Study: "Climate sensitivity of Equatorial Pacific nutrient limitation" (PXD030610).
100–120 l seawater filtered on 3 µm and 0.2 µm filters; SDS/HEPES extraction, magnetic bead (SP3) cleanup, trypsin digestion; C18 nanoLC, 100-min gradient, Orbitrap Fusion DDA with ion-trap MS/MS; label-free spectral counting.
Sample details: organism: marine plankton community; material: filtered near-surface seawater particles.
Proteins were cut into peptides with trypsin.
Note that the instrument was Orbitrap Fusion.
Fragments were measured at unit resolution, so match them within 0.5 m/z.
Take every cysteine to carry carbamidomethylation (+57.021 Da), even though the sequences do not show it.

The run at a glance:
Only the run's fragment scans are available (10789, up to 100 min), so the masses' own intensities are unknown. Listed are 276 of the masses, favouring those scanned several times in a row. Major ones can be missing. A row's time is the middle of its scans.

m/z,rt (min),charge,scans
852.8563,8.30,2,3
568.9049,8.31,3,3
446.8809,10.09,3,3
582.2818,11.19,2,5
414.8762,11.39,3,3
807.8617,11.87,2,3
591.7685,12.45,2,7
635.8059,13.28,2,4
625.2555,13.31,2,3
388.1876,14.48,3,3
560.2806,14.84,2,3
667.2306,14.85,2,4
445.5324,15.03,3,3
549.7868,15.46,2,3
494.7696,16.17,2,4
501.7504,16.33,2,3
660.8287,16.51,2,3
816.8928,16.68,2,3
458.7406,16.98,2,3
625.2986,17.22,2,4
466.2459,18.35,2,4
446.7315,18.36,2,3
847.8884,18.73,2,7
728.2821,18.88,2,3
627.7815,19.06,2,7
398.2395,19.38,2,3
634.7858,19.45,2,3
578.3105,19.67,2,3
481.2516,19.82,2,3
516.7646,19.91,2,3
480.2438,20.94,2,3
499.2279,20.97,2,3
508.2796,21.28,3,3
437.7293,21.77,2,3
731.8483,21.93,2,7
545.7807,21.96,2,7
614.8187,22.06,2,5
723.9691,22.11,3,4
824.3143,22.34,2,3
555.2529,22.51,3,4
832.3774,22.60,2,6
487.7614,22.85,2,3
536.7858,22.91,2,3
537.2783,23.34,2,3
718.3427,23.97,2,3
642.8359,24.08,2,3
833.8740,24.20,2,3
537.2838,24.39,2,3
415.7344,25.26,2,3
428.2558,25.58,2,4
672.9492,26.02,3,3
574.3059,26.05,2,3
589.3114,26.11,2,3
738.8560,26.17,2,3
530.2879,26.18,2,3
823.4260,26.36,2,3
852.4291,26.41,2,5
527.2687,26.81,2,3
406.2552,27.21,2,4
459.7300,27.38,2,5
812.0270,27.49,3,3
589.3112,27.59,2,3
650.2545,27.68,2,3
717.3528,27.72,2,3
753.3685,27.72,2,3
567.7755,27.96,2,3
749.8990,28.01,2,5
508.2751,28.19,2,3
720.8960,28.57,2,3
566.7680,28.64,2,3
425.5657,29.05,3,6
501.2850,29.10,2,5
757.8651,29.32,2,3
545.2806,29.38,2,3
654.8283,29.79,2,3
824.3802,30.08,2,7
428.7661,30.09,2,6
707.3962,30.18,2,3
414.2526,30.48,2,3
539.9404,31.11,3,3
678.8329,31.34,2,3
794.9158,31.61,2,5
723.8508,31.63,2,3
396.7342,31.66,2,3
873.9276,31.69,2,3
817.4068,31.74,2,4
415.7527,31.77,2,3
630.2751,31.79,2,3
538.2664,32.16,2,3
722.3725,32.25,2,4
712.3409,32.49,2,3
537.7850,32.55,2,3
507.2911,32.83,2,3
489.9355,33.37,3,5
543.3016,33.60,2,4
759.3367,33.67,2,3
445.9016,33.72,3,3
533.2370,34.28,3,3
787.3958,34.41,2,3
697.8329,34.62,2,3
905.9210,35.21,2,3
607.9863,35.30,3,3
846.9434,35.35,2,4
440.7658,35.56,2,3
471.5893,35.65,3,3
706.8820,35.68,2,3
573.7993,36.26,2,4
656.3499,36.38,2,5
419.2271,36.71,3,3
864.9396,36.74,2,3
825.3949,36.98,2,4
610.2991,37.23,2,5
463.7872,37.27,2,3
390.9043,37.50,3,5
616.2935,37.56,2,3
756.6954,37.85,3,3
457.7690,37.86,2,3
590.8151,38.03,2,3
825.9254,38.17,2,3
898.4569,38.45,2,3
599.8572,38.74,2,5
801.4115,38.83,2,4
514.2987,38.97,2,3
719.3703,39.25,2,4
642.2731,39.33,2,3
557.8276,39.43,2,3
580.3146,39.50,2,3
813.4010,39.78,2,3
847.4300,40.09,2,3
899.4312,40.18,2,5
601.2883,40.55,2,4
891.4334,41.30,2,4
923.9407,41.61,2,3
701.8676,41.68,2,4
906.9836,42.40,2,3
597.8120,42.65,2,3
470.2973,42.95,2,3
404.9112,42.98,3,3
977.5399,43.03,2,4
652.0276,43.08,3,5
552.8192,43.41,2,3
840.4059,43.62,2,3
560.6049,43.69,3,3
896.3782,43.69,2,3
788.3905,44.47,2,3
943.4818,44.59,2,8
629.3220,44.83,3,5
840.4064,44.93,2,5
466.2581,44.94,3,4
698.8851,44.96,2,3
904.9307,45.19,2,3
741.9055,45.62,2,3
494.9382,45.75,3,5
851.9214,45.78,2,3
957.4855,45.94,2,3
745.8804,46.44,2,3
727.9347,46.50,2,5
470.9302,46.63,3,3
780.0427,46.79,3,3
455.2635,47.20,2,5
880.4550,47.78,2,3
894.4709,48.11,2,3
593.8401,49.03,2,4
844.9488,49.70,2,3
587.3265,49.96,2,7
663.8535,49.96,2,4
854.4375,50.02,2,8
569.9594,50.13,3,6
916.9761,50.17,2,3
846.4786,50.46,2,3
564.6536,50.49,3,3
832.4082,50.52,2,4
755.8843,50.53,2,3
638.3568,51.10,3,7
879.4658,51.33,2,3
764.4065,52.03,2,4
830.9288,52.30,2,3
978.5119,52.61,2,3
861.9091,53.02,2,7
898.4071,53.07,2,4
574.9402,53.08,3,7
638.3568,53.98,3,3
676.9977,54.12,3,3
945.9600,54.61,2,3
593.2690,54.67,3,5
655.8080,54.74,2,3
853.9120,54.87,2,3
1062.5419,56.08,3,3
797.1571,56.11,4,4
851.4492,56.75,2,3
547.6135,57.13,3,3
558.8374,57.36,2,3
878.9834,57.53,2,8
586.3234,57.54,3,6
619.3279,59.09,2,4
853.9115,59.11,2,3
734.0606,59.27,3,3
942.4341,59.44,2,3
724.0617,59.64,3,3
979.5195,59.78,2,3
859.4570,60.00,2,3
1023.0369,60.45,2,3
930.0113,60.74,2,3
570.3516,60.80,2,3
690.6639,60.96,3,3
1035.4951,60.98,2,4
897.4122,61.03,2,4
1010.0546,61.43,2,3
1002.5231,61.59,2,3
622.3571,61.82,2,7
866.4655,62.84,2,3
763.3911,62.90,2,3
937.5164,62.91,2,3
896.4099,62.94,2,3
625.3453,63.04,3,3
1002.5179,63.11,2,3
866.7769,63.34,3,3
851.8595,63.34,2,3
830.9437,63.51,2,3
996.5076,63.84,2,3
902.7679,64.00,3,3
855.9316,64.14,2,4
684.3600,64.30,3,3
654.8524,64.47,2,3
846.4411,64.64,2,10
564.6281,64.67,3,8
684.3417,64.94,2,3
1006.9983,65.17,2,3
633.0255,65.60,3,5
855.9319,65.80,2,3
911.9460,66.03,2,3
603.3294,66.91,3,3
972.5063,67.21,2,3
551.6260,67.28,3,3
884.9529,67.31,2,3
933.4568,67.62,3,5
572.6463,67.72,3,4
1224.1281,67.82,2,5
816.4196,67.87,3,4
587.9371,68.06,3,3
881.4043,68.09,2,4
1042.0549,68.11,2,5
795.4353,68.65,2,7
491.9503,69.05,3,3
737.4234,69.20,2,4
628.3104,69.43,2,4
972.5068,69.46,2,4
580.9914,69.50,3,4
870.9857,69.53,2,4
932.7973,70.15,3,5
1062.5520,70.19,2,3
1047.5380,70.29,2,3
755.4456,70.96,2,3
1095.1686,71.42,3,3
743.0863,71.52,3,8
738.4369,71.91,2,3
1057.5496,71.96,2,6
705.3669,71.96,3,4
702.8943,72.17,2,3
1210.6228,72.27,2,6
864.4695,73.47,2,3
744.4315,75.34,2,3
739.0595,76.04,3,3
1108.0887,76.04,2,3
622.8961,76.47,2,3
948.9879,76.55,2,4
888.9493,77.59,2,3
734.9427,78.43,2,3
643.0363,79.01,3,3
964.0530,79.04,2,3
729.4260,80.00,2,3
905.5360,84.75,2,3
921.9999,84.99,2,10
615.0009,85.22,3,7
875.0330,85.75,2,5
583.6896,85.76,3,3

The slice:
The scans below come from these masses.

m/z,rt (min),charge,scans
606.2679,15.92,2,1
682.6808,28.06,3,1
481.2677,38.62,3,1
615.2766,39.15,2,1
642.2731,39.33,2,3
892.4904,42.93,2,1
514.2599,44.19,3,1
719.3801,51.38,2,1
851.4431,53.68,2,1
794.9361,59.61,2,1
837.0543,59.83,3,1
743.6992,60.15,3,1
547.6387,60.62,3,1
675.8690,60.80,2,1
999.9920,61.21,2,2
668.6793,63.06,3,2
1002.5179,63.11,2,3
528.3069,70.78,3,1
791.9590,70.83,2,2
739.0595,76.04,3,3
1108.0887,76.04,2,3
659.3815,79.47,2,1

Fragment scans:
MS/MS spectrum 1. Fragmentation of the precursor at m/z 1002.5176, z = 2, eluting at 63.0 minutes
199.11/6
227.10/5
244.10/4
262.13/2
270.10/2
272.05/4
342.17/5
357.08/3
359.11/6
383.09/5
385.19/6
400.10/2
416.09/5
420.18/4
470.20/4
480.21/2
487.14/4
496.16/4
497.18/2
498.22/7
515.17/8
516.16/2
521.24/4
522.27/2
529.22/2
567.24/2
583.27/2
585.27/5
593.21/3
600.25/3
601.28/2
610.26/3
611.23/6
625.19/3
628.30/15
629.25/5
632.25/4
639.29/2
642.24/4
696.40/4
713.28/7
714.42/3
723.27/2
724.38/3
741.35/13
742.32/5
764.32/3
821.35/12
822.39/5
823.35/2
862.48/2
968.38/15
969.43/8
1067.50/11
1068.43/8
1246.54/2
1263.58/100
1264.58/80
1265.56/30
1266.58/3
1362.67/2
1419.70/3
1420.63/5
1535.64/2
Fragment annotation: {"y(12)": 1263.58, "y(12) iso1": 1264.58, "y(9)": 968.38, "b(7)": 741.35, "y(8) or b(8)-NH3": 821.35, "y(10)": 1067.50, "y(9) iso1": 969.43, "y(10) iso1": 1068.43, "a(7)": 713.28, "a(2)": 199.11, "b(7) iso1": 742.32, "b(5)": 585.27, "b(2)": 227.10, "b(3)": 342.17, "y(12)++": 632.25, "y(5)": 521.24, "b(4)": 470.20, "y(2)-H2O": 244.10, "b(6)": 642.24, "y(4)": 420.18, "y(14)": 1419.70, "y(7)": 764.32, "b(7)-NH3": 724.38, "b(6)-NH3": 625.19, "y(2)": 262.13, "b(7)-H2O": 723.27, "y(12)-NH3": 1246.54, "b(5)-H2O": 567.24, "y(13)": 1362.67}
Top candidate: LIDQDGVPVVFGGWTSASR
Certainty: confident

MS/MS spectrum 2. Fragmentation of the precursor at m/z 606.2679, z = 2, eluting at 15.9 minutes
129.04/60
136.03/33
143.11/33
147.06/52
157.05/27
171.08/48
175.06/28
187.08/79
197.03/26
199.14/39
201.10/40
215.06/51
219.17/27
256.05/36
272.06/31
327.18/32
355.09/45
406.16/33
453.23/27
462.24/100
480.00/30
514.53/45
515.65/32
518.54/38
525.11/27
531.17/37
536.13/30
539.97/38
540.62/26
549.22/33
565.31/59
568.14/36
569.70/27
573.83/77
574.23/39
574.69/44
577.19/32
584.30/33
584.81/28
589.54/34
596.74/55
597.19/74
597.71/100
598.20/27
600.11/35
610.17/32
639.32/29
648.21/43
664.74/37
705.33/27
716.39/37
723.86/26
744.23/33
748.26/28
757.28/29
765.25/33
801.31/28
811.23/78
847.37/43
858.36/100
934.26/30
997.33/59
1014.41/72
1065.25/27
Fragment annotation: {"y(4)": 462.24, "a(2)": 187.08, "y(7)": 811.23, "precursor-H2O++": 597.19, "y(1)-H2O": 129.04, "y(9)": 997.33, "y(1)": 147.06, "b(2)": 215.06, "y(6)": 648.21, "b(8)": 847.37, "imm Y": 136.03, "y(7)++": 406.16, "y(5)": 577.19, "b(3)": 272.06, "b(10)": 1065.25, "b(2)-H2O": 197.03}
Top candidate: VDGEYADPAM[Oxidation]K
Certainty: confident

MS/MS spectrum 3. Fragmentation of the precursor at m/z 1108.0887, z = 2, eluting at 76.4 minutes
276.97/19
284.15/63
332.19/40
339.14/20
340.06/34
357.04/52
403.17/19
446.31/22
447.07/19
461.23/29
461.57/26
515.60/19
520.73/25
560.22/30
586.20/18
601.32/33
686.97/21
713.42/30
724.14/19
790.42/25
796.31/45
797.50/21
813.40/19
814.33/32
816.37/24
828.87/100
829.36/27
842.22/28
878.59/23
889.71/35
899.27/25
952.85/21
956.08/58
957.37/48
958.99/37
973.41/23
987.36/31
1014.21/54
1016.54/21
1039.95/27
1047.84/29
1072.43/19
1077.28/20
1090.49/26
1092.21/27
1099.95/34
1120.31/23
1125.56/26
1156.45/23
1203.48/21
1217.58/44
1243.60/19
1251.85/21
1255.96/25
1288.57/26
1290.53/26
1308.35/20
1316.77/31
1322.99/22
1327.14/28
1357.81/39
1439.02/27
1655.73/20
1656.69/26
Fragment annotation: {"y(15)++": 828.87, "b(3)": 284.15, "y(9)": 957.37, "y(11)": 1217.58, "precursor-NH3++": 1099.95, "y(12)": 1316.77, "y(7)": 713.42, "b(5)": 560.22, "y(15) iso1": 1656.69, "y(4)": 446.31, "y(15)": 1655.73, "y(19)++": 1072.43, "a(4)": 403.17}
Top candidate: ALVFEPELVLM[Oxidation]DEPLGALDK
Certainty: probable

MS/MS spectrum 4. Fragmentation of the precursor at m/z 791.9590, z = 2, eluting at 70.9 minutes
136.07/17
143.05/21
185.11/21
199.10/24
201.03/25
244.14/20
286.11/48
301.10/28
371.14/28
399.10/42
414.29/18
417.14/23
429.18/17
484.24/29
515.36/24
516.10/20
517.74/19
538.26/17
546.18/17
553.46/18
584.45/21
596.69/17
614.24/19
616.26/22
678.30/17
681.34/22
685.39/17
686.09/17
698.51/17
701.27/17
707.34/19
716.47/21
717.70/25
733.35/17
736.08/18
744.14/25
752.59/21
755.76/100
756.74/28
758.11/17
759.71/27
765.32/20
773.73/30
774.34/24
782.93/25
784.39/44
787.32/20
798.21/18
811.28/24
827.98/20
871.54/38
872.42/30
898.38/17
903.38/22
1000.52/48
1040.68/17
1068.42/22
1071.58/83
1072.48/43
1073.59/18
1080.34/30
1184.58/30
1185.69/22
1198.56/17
Fragment annotation: {"y(11)": 1071.58, "y(10)": 1000.52, "b(3)": 286.11, "y(8)": 784.39, "y(11) iso1": 1072.48, "b(4)": 399.10, "y(9)": 871.54, "y(12)": 1184.58, "a(5)": 484.24, "y(3)": 301.10, "a(4)": 371.14, "precursor-H2O++": 782.93, "y(5)": 515.36, "b(11)": 1068.42, "y(12) iso1": 1185.69, "a(2)": 143.05, "y(2)": 244.14, "y(6)": 614.24, "y(4)": 414.29, "y(7)": 685.39, "b(9)": 898.38}
Top candidate: GIDILAESVAVTLGPK
Certainty: confident

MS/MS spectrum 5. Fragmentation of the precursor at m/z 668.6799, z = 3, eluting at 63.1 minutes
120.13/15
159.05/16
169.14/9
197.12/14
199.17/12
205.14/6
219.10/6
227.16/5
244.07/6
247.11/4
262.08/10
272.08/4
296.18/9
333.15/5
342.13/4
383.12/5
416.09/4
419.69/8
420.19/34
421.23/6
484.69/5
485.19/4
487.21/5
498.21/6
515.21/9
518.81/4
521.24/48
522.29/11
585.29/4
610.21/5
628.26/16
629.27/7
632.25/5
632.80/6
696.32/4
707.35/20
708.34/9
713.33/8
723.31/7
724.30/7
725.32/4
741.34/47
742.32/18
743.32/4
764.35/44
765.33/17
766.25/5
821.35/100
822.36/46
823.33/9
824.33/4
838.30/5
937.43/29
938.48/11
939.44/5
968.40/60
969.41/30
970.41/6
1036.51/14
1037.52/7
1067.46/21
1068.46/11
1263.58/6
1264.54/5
Same neutral mass as scan 1, at another charge and at about the same time. Recurring here: scan 1's b(7), y(2), y(4), y(5), y(7), y(9), y(10) and y(12).
Fragment annotation: {"y(8)": 821.35, "y(9)": 968.40, "y(5)": 521.24, "b(7)": 741.34, "y(8) iso1": 822.36, "y(7)": 764.35, "y(4)": 420.19, "y(9) iso1": 969.41, "b(9)": 937.43, "y(10)": 1067.46, "y(6)": 707.35, "y(7) iso1": 765.33, "imm W": 159.05, "imm F": 120.13, "b(10)": 1036.51, "a(2)": 199.17, "b(9) iso1": 938.48, "y(10) iso1": 1068.46, "y(5) iso1": 522.29, "y(2)": 262.08, "y(6) iso1": 708.34, "a(7)": 713.33, "b(7)-H2O": 723.31, "b(10) iso1": 1037.52, "y(12)++": 632.80, "y(2)-H2O": 244.07, "y(12)": 1263.58, "y(4) iso1": 421.23, "y(3)": 333.15, "b(8)": 838.30, "y(12) iso1": 1264.54, "y(9)++": 484.69, "b(2)": 227.16, "b(5)": 585.29, "b(10)++": 518.81, "b(3)": 342.13}
Top candidate: LIDQDGVPVVFGGWTSASR
Certainty: confident

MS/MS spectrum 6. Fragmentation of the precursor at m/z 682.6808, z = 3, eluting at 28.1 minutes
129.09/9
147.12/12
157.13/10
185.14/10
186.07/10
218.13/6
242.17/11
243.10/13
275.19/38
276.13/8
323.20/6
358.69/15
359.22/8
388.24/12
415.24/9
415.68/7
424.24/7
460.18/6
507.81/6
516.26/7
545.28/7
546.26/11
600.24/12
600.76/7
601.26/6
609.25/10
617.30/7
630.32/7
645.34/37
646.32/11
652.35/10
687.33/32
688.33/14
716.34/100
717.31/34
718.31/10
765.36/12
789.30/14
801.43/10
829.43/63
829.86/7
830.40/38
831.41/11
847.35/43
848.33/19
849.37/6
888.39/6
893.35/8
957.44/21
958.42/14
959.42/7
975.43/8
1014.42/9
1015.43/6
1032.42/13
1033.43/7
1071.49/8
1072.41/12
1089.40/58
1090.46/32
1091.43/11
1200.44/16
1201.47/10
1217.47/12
Fragment annotation: {"b(6)": 716.34, "b(7)": 829.43, "y(11)": 1089.40, "y(8)": 847.35, "y(3)": 275.19, "b(5)": 645.34, "b(6) iso1": 717.31, "y(7)": 687.33, "y(11) iso1": 1090.46, "b(8)": 957.44, "y(8) iso1": 848.33, "b(6)++": 358.69, "b(8) iso1": 958.42, "y(7) iso1": 688.33, "y(10)": 1032.42, "y(12)": 1217.47, "y(4)": 388.24, "y(1)": 147.12, "b(11)++": 600.24, "y(11)-NH3": 1072.41, "b(5) iso1": 646.32, "b(4)": 546.26, "a(7)": 801.43, "y(12)++": 609.25, "b(9)": 1014.42, "y(1)-H2O": 129.09, "y(9)": 975.43, "b(10)": 1071.49, "b(15)++": 829.86, "y(6)": 630.32, "a(5)": 617.30, "y(8)++": 424.24, "y(11)++": 545.28, "y(5)": 516.26, "y(10) iso1": 1033.43, "y(2)": 218.13, "b(5)++": 323.20}
Top candidate: M[Oxidation]RELVAIQGGQCGNQIGAK
Certainty: confident

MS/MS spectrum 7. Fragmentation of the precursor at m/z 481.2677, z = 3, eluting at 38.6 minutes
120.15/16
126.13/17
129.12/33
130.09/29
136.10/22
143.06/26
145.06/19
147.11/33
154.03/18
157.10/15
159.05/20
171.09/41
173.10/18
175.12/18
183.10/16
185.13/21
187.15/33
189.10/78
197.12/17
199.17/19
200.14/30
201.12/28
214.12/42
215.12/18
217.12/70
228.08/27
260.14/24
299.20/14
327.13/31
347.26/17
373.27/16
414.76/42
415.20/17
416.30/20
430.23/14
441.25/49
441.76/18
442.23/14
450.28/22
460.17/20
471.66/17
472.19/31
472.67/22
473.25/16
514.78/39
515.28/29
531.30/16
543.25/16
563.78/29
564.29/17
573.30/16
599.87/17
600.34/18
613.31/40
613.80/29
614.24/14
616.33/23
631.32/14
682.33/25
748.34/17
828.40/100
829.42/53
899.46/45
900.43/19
Fragment annotation: {"y(7)": 828.40, "a(2)": 189.10, "b(2)": 217.12, "y(7) iso1": 829.42, "y(8)": 899.46, "y(7)++": 414.76, "y(11)++": 613.31, "y(1)-H2O": 129.12, "y(1)": 147.11, "y(3)++": 187.15, "y(10)++": 563.78, "y(2)": 260.14, "y(5)": 616.33, "y(8)++": 450.28, "y(8) iso1": 900.43, "y(3)": 373.27, "b(5)": 543.25, "b(4)": 430.23}
Top candidate: SEVNLAPDKDLLK
Certainty: confident

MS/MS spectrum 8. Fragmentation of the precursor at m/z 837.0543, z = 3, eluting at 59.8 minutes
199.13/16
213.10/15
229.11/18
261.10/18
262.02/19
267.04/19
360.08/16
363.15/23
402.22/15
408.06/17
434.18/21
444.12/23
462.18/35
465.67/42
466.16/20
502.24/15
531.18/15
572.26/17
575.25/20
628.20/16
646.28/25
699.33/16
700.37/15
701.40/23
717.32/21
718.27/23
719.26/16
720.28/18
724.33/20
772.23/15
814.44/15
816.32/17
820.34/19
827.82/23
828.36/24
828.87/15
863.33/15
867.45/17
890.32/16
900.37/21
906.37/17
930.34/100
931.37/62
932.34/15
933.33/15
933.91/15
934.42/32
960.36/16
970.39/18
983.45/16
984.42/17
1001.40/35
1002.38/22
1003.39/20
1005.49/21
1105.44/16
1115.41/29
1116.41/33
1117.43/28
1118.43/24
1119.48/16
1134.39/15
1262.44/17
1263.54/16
Fragment annotation: {"y(7)": 930.34, "y(7) iso1": 931.37, "y(7)++": 465.67, "b(5)": 462.18, "y(8)": 1001.40, "b(22)-H2O++ or b(13)-H2O": 1116.41, "y(9)": 1115.41, "b(7)": 646.28, "b(5)-H2O": 444.12, "b(4)": 363.15, "y(5)": 718.27, "b(8)": 717.32, "a(5)": 434.18, "b(6)": 575.25, "b(20)++": 970.39, "y(2)": 261.10, "y(10)": 1262.44, "y(8)-NH3": 984.42, "y(6)-NH3": 816.32, "y(3)": 408.06, "y(10) iso1": 1263.54, "b(8)-H2O": 699.33, "b(13)": 1134.39}
Top candidate: GSM[Oxidation]AVLAASDTGGLFNAPDFYM[Oxidation]NK
Certainty: confident

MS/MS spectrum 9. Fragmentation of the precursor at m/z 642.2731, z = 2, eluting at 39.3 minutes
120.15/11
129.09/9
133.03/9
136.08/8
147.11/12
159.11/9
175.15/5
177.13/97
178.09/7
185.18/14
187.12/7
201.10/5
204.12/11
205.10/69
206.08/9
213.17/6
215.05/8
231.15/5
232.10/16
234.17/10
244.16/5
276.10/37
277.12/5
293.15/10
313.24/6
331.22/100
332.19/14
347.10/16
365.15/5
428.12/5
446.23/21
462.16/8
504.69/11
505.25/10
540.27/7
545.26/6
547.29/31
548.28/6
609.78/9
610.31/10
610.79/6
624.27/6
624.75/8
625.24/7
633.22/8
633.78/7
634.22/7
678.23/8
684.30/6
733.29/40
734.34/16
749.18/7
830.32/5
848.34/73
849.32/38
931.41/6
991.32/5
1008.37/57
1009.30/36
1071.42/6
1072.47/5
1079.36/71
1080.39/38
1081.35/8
Fragment annotation: {"y(3)": 331.22, "a(2)": 177.13, "y(7)": 848.34, "y(9)": 1079.36, "b(2)": 205.10, "y(8)": 1008.37, "y(6)": 733.29, "y(7) iso1": 849.32, "y(9) iso1": 1080.39, "b(3)": 276.10, "y(8) iso1": 1009.30, "y(5)": 547.29, "y(4)": 446.23, "y(6) iso1": 734.34, "y(1)": 147.11, "y(8)++": 504.69, "imm F": 120.15, "y(2)": 234.17, "imm W": 159.11, "y(1)-H2O": 129.09, "precursor-H2O++": 633.22, "b(2)-H2O": 187.12, "y(9)++": 540.27, "y(3)-H2O": 313.24, "y(5) iso1": 548.28, "y(8)-NH3": 991.32, "y(4)-H2O": 428.12, "y(7)-H2O": 830.32}
Top candidate: GFACDWTDPSK
Certainty: confident

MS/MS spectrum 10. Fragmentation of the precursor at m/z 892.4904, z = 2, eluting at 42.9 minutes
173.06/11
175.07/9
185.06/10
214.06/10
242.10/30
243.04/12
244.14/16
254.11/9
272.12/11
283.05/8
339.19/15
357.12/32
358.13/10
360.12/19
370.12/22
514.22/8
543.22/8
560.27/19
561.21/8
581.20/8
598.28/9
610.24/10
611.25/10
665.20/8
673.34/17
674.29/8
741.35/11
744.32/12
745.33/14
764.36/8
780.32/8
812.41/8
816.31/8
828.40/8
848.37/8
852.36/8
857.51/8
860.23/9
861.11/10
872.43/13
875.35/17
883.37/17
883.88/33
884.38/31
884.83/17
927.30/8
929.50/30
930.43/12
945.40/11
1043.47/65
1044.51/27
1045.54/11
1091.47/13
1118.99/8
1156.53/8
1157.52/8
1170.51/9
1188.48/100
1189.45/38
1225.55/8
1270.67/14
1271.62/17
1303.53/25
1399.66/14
Fragment annotation: {"y(10)": 1043.47, "precursor-H2O++": 883.88, "a(4)": 357.12, "precursor-NH3++": 884.38, "y(9)": 929.50, "y(10) iso1": 1044.51, "y(3)": 360.12, "y(5)": 560.27, "y(6)": 673.34, "a(3)": 244.14, "y(13)": 1399.66, "y(12)": 1270.67, "y(8)": 872.43, "y(7)": 744.32, "y(9) iso1": 930.43, "b(7)": 741.35, "b(3)": 272.12, "b(6)-NH3": 611.25, "b(6)-H2O": 610.24, "b(2)": 185.06, "y(1)": 175.07, "b(3)-H2O": 254.11, "y(5) iso1": 561.21, "b(5)": 514.22, "y(11)": 1156.53, "y(6) iso1": 674.29, "y(5)-NH3": 543.22}
Top candidate: LASIENINGQAITVANR
Certainty: confident

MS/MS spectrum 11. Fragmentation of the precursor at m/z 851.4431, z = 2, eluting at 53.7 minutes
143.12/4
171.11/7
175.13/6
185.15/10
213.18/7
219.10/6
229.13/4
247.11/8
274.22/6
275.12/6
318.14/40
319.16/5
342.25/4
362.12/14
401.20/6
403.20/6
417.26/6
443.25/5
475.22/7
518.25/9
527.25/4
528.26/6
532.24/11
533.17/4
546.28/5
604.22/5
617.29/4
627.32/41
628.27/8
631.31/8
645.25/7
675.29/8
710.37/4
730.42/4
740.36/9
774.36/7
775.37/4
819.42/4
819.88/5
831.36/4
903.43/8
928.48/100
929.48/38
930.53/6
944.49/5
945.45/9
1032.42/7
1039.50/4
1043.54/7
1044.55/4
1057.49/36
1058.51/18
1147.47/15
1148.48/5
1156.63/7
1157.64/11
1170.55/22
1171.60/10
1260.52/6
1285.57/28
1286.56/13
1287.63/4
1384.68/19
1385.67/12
Fragment annotation: -
Top candidate: unassigned

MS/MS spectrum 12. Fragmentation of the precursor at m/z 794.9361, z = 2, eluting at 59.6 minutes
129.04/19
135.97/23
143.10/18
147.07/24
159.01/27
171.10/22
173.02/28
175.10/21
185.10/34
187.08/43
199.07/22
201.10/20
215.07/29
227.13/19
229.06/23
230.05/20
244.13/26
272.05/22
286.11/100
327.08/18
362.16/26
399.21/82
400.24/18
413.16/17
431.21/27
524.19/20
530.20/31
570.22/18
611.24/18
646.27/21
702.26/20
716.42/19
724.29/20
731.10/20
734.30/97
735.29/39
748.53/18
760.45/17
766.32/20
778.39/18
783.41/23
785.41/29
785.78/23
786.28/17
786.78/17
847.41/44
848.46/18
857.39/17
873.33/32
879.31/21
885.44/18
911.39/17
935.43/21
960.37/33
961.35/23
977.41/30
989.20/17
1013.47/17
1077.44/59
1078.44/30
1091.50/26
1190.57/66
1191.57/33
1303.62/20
Fragment annotation: {"b(3)": 286.11, "y(6)": 734.30, "b(4)": 399.21, "y(10)": 1190.57, "y(9)": 1077.44, "y(7)": 847.41, "b(2)": 187.08, "y(6) iso1": 735.29, "y(10) iso1": 1191.57, "y(9) iso1": 1078.44, "a(2)": 159.01, "y(3)": 362.16, "y(2)-NH3": 244.13, "y(1)": 147.07, "precursor-H2O++": 785.78, "b(7)-H2O": 724.29, "y(11)": 1303.62, "y(1)-H2O": 129.04, "y(6)-H2O": 716.42, "y(7) iso1": 848.46, "b(4) iso1": 400.24}
Top candidate: DAVIITELPFQTNK
Certainty: confident

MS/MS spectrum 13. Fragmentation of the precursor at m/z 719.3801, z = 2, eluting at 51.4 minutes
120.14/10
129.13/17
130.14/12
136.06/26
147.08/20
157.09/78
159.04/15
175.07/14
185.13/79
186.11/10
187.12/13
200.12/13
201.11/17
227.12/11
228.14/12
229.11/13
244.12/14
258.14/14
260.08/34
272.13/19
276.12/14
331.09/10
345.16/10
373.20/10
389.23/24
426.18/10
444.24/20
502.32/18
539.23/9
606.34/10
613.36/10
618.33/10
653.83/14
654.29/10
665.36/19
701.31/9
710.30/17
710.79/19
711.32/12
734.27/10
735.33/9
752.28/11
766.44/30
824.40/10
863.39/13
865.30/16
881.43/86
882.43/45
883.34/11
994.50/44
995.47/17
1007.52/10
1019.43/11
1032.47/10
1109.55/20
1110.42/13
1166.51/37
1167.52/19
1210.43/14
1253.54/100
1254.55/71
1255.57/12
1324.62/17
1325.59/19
Fragment annotation: {"y(11)": 1253.54, "b(2)": 185.13, "a(2)": 157.09, "y(11) iso1": 1254.55, "y(10)": 1166.51, "imm Y": 136.06, "y(3)": 389.23, "y(1)": 147.08, "b(3)": 272.13, "y(5)": 665.36, "y(10) iso1": 1167.52, "y(4)": 502.32, "y(12)": 1324.62, "precursor-H2O++": 710.30, "y(1)-H2O": 129.13, "a(3)": 244.12, "y(2)": 276.12, "y(2)-H2O": 258.14, "y(6)": 752.28}
Top candidate: LASADIDSYLLEK
Certainty: confident

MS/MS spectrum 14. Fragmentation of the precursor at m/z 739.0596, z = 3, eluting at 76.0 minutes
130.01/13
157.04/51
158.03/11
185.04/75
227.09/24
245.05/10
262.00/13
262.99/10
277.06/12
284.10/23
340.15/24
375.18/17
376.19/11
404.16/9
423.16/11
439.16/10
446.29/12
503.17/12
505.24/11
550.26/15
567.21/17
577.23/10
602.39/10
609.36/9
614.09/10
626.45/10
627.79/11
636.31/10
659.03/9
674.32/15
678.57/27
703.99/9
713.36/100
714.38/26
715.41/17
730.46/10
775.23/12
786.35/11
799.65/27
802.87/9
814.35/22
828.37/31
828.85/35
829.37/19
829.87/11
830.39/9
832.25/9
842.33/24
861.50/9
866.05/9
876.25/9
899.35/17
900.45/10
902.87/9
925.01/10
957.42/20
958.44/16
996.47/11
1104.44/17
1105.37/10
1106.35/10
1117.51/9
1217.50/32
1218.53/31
The same neutral mass as scan 3, at another charge and at about the same time. Recurring here: that scan's b(3), y(4), y(7), y(9), y(11) and y(15)++.
Fragment annotation: {"y(7)": 713.36, "b(2)": 185.04, "a(2)": 157.04, "y(15)++": 828.85, "y(11)": 1217.50, "y(11) iso1": 1218.53, "y(7) iso1": 714.38, "y(8)": 842.33, "b(3)": 284.10, "y(9)": 957.42, "b(8)": 899.35, "y(10)": 1104.44, "y(3)": 375.18, "y(2)": 262.00, "y(1)-NH3": 130.01, "y(4)": 446.29, "y(5)": 503.17, "b(7)": 786.35, "b(8) iso1": 900.45, "y(10) iso1": 1105.37, "y(2)-NH3": 245.05, "y(11)++": 609.36, "y(12)++": 659.03}
Top candidate: ALVFEPELVLM[Oxidation]DEPLGALDK
Certainty: confident

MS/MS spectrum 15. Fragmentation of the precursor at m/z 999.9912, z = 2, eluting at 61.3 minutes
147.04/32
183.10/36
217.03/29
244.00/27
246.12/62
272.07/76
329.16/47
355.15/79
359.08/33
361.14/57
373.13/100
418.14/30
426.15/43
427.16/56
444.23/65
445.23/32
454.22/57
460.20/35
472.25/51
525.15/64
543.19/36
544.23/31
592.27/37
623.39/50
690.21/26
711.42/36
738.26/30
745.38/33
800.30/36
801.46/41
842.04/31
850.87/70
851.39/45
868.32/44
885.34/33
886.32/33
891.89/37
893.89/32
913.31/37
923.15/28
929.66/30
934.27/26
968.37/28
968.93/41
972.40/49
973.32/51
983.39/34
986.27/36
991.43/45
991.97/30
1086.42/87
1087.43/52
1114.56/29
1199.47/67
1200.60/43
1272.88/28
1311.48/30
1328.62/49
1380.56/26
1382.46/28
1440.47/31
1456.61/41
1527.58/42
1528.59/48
Fragment annotation: {"b(4)": 373.13, "y(9)": 1086.42, "b(4)-H2O": 355.15, "b(3)": 272.07, "y(10)": 1199.47, "a(5)": 444.23, "y(2)": 246.12, "b(5)-H2O": 454.22, "y(3)": 361.14, "y(9) iso1": 1087.43, "b(5)": 472.25, "y(5)": 623.39, "y(8)": 972.40, "y(11)": 1328.62, "y(13) iso1": 1528.59, "y(10) iso1": 1200.60, "y(13)": 1527.58, "y(12)": 1456.61, "b(6)": 543.19, "b(8)": 800.30, "y(4)": 460.20, "y(7)": 885.34, "y(1)": 147.04, "y(11)-NH3": 1311.48, "y(6)": 738.26, "b(11)": 1114.56, "a(3)": 244.00}
Top candidate: VGDTVAQELNSFDYVDVK
Certainty: confident

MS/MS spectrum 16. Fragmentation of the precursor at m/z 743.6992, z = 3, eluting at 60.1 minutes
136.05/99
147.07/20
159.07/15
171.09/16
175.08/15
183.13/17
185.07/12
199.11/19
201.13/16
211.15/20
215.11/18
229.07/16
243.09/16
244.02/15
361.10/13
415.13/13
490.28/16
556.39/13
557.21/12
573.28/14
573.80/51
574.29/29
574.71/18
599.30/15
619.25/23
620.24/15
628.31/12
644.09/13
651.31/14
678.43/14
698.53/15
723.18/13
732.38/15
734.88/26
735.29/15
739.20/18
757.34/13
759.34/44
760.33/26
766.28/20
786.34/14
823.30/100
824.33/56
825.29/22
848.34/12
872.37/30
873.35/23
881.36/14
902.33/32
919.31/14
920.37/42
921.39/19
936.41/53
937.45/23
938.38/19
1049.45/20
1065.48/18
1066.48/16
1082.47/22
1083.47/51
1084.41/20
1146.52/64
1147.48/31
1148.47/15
Fragment annotation: {"b(9)": 1082.47, "b(2)": 215.11, "a(4)": 490.28, "y(1)": 175.08, "y(9)++ or y(4)-NH3": 573.28, "b(5)": 678.43}
Top candidate: TIRFCFADAAHISM[Oxidation]RCVR picked at isotope +2
Certainty: possible

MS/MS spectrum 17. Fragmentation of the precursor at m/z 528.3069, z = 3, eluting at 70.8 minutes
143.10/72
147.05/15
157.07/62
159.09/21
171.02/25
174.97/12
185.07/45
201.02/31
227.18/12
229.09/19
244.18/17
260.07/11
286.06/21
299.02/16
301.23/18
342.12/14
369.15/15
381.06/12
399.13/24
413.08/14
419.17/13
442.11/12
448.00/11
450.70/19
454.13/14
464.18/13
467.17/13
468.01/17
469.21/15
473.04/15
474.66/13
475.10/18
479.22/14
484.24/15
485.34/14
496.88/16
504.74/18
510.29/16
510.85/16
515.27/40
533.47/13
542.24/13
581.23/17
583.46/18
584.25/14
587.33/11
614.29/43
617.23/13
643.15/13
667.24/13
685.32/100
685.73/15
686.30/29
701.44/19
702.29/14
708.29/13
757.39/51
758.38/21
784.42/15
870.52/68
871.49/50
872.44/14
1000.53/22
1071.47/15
The same neutral mass as scan 4, in a different charge state and at about the same time. Recurring here: scan 4's y(2), y(3), y(5), y(6), y(7), y(8), y(10) and y(11).
Fragment annotation: {"y(7)": 685.32, "a(2)": 143.10, "y(6)": 614.29, "y(5)": 515.27, "b(2)": 171.02, "b(4)": 399.13, "y(10)": 1000.53, "b(3)": 286.06, "y(3)": 301.23, "y(2)": 244.18, "y(8)": 784.42, "y(1)": 147.05, "y(11)": 1071.47, "a(5)": 484.24}
Top candidate: GIDILAESVAVTLGPK
Certainty: confident

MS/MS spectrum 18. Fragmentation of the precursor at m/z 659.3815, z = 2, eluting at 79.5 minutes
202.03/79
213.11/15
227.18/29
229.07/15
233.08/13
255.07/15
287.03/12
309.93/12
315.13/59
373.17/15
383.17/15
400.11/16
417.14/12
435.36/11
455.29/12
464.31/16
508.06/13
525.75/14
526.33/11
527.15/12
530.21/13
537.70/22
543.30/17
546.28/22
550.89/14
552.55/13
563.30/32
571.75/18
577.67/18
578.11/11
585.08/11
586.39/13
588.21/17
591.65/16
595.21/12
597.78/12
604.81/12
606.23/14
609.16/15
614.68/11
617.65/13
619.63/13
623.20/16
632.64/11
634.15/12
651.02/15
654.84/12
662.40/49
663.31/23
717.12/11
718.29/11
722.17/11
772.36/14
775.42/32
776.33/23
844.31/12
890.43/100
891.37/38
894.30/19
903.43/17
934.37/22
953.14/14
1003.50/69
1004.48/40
Fragment annotation: {"y(7)": 890.43, "b(2)": 202.03, "y(8)": 1003.50, "b(3)": 315.13, "y(5)": 662.40, "y(8) iso1": 1004.48, "y(7) iso1": 891.37, "y(6)": 775.42, "y(4)": 563.30, "y(5) iso1": 663.31, "y(4)-NH3": 546.28, "b(5)": 543.30, "a(3)": 287.03, "y(3)": 435.36}
Top candidate: SNILDIVQIFR
Certainty: confident

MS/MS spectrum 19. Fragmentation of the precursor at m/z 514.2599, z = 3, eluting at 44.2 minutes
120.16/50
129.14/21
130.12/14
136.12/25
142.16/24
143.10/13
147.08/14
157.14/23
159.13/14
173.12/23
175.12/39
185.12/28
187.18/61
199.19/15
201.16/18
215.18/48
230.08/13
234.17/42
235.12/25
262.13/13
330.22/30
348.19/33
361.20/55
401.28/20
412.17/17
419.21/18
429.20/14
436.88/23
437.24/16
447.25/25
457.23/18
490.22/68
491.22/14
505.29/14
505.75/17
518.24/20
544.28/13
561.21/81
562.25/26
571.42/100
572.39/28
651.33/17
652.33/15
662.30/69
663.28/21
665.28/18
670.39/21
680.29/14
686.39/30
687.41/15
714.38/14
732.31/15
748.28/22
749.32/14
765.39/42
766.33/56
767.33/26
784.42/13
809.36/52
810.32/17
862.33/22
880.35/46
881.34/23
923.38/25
Fragment annotation: -
Top candidate: no confident match

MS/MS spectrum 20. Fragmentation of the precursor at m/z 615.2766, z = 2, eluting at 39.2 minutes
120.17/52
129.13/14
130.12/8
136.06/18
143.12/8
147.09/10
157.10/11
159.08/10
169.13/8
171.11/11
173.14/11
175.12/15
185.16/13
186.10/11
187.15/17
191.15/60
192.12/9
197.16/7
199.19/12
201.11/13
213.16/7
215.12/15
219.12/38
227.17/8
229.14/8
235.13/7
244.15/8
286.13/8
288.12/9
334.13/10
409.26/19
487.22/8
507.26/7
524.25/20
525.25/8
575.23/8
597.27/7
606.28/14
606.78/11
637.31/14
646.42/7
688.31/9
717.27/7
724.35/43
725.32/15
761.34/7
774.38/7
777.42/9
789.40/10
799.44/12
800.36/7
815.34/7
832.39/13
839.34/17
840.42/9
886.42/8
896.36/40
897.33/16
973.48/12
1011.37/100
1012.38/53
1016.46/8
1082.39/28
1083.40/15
Fragment annotation: {"y(9)": 1011.37, "a(2)": 191.15, "y(9) iso1": 1012.38, "y(6)": 724.35, "y(8)": 896.36, "b(2)": 219.12, "y(10)": 1082.39, "y(4)": 524.25, "y(3)": 409.26, "y(7)": 839.34, "y(8) iso1": 897.33, "y(1)": 175.12, "y(6) iso1": 725.32, "y(10) iso1": 1083.40, "precursor-H2O++": 606.28, "y(5)": 637.31, "b(2)-H2O": 201.11, "y(1)-H2O": 157.10, "b(3)": 334.13, "y(7) iso1": 840.42, "b(7)-H2O": 688.31, "y(4) iso1": 525.25, "b(6)-H2O": 575.23, "y(4)-NH3": 507.26}
Top candidate: FADGDSIDSFR
Certainty: confident

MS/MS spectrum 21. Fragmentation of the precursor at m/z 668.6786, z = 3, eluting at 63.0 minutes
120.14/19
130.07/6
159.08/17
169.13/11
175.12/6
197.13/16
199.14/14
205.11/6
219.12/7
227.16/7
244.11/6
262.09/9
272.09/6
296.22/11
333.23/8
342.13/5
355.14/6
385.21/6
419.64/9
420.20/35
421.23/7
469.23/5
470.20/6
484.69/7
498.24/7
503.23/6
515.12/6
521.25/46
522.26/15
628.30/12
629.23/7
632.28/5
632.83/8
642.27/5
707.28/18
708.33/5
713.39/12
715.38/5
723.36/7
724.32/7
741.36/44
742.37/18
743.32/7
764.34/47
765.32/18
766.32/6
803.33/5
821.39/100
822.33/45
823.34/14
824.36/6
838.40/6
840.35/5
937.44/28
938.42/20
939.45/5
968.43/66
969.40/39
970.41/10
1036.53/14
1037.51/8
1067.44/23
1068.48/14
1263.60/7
Same precursor as scan 5 and at about the same time. The peaks in common include that scan's y(5), y(6), y(7), y(8), y(9), y(9)++, y(10) and y(12).
Fragment annotation: {"y(8)": 821.39, "y(9)": 968.43, "y(7)": 764.34, "y(5)": 521.25, "y(8) iso1": 822.33, "b(7)": 741.36, "y(9) iso1": 969.40, "y(4)": 420.20, "b(9)": 937.44, "y(10)": 1067.44, "b(9) iso1": 938.42, "imm F": 120.14, "y(7) iso1": 765.32, "y(6)": 707.28, "imm W": 159.08, "y(5) iso1": 522.26, "b(10)": 1036.53, "a(2)": 199.14, "y(10) iso1": 1068.48, "a(7)": 713.39, "y(2)": 262.09, "b(8)++": 419.64, "y(3)": 333.23, "b(10) iso1": 1037.51, "b(7)-H2O": 723.36, "y(4) iso1": 421.23, "y(9)++": 484.69, "y(12)": 1263.60, "b(2)": 227.16, "b(8)": 838.40, "y(2)-H2O": 244.11, "y(5)-H2O": 503.23, "y(1)": 175.12, "b(4)": 470.20, "y(8)-H2O": 803.33, "y(6) iso1": 708.33, "b(9)++": 469.23, "y(12)++": 632.28, "b(6)": 642.27, "b(3)": 342.13}
Top candidate: LIDQDGVPVVFGGWTSASR
Certainty: confident

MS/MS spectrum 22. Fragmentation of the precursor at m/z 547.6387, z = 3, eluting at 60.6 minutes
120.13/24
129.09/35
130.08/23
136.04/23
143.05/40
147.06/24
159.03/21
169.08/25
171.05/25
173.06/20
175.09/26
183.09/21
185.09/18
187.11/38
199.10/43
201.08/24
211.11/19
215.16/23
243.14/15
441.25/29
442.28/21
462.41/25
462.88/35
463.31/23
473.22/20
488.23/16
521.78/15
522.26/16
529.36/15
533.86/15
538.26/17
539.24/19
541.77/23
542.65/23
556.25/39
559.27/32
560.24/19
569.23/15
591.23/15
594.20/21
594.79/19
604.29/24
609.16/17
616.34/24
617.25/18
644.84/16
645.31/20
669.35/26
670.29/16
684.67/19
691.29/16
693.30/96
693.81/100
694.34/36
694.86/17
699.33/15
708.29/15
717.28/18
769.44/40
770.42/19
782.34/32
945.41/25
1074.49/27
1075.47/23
Fragment annotation: {"y(12)++": 693.81, "b(2)": 143.05, "y(5)": 556.25, "y(1)-H2O": 129.09, "y(12)+++": 462.88, "y(7)": 782.34, "y(9)": 1074.49, "y(6)": 669.35, "y(8)": 945.41, "y(1)": 147.06, "y(2)-NH3": 201.08, "precursor-H2O+++": 541.77, "imm Y": 136.04, "y(9) iso1": 1075.47, "y(10)++": 594.20, "y(11)++": 645.31, "y(8)++": 473.22, "y(5)-H2O or y(9)++": 538.26}
Top candidate: AAIPTIEYLINHSAK
Certainty: confident

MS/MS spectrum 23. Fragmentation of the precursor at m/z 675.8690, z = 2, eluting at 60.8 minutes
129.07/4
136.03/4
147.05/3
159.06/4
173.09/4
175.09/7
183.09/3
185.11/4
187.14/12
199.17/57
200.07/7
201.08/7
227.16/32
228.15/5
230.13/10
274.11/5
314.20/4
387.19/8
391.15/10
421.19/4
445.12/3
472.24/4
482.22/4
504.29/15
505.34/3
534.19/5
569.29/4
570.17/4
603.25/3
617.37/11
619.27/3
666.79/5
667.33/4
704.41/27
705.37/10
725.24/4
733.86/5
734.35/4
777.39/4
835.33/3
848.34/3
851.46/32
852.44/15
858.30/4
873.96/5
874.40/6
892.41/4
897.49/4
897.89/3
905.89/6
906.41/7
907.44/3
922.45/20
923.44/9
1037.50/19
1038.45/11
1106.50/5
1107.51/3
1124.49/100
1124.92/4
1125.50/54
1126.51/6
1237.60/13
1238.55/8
Fragment annotation: {"y(10)": 1124.49, "a(2)": 199.17, "b(2)": 227.16, "y(7)": 851.46, "y(6)": 704.41, "y(8)": 922.45, "y(9)": 1037.50, "y(7) iso1": 852.44, "y(4)": 504.29, "y(11)": 1237.60, "y(5)": 617.37, "y(9) iso1": 1038.45, "y(6) iso1": 705.37, "y(3)": 391.15, "y(8) iso1": 923.44, "y(11) iso1": 1238.55, "y(1)": 175.09, "precursor-H2O++": 666.79, "y(10)-H2O": 1106.50, "b(7)": 734.35, "b(3)": 314.20, "a(5)": 472.24, "b(5)-H2O": 482.22, "y(4) iso1": 505.34}
Top candidate: ILSDAFSLISER
Certainty: confident

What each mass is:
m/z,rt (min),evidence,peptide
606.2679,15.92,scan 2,VDGEYADPAM[Oxidation]K
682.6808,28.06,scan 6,M[Oxidation]RELVAIQGGQCGNQIGAK
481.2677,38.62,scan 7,SEVNLAPDKDLLK
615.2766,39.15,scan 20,FADGDSIDSFR
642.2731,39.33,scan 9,GFACDWTDPSK
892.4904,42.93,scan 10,LASIENINGQAITVANR
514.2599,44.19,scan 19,unlabelled
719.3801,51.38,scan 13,LASADIDSYLLEK
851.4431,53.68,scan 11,unlabelled
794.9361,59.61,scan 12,DAVIITELPFQTNK
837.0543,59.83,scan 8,GSM[Oxidation]AVLAASDTGGLFNAPDFYM[Oxidation]NK
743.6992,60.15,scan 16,TIRFCFADAAHISM[Oxidation]RCVR picked at isotope +2 (only a guess)
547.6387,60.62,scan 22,AAIPTIEYLINHSAK
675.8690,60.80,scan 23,ILSDAFSLISER
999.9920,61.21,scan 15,VGDTVAQELNSFDYVDVK
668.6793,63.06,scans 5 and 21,LIDQDGVPVVFGGWTSASR
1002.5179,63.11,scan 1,LIDQDGVPVVFGGWTSASR
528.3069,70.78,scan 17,GIDILAESVAVTLGPK
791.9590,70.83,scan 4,GIDILAESVAVTLGPK
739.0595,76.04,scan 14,ALVFEPELVLM[Oxidation]DEPLGALDK
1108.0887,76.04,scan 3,ALVFEPELVLM[Oxidation]DEPLGALDK
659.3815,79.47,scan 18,SNILDIVQIFR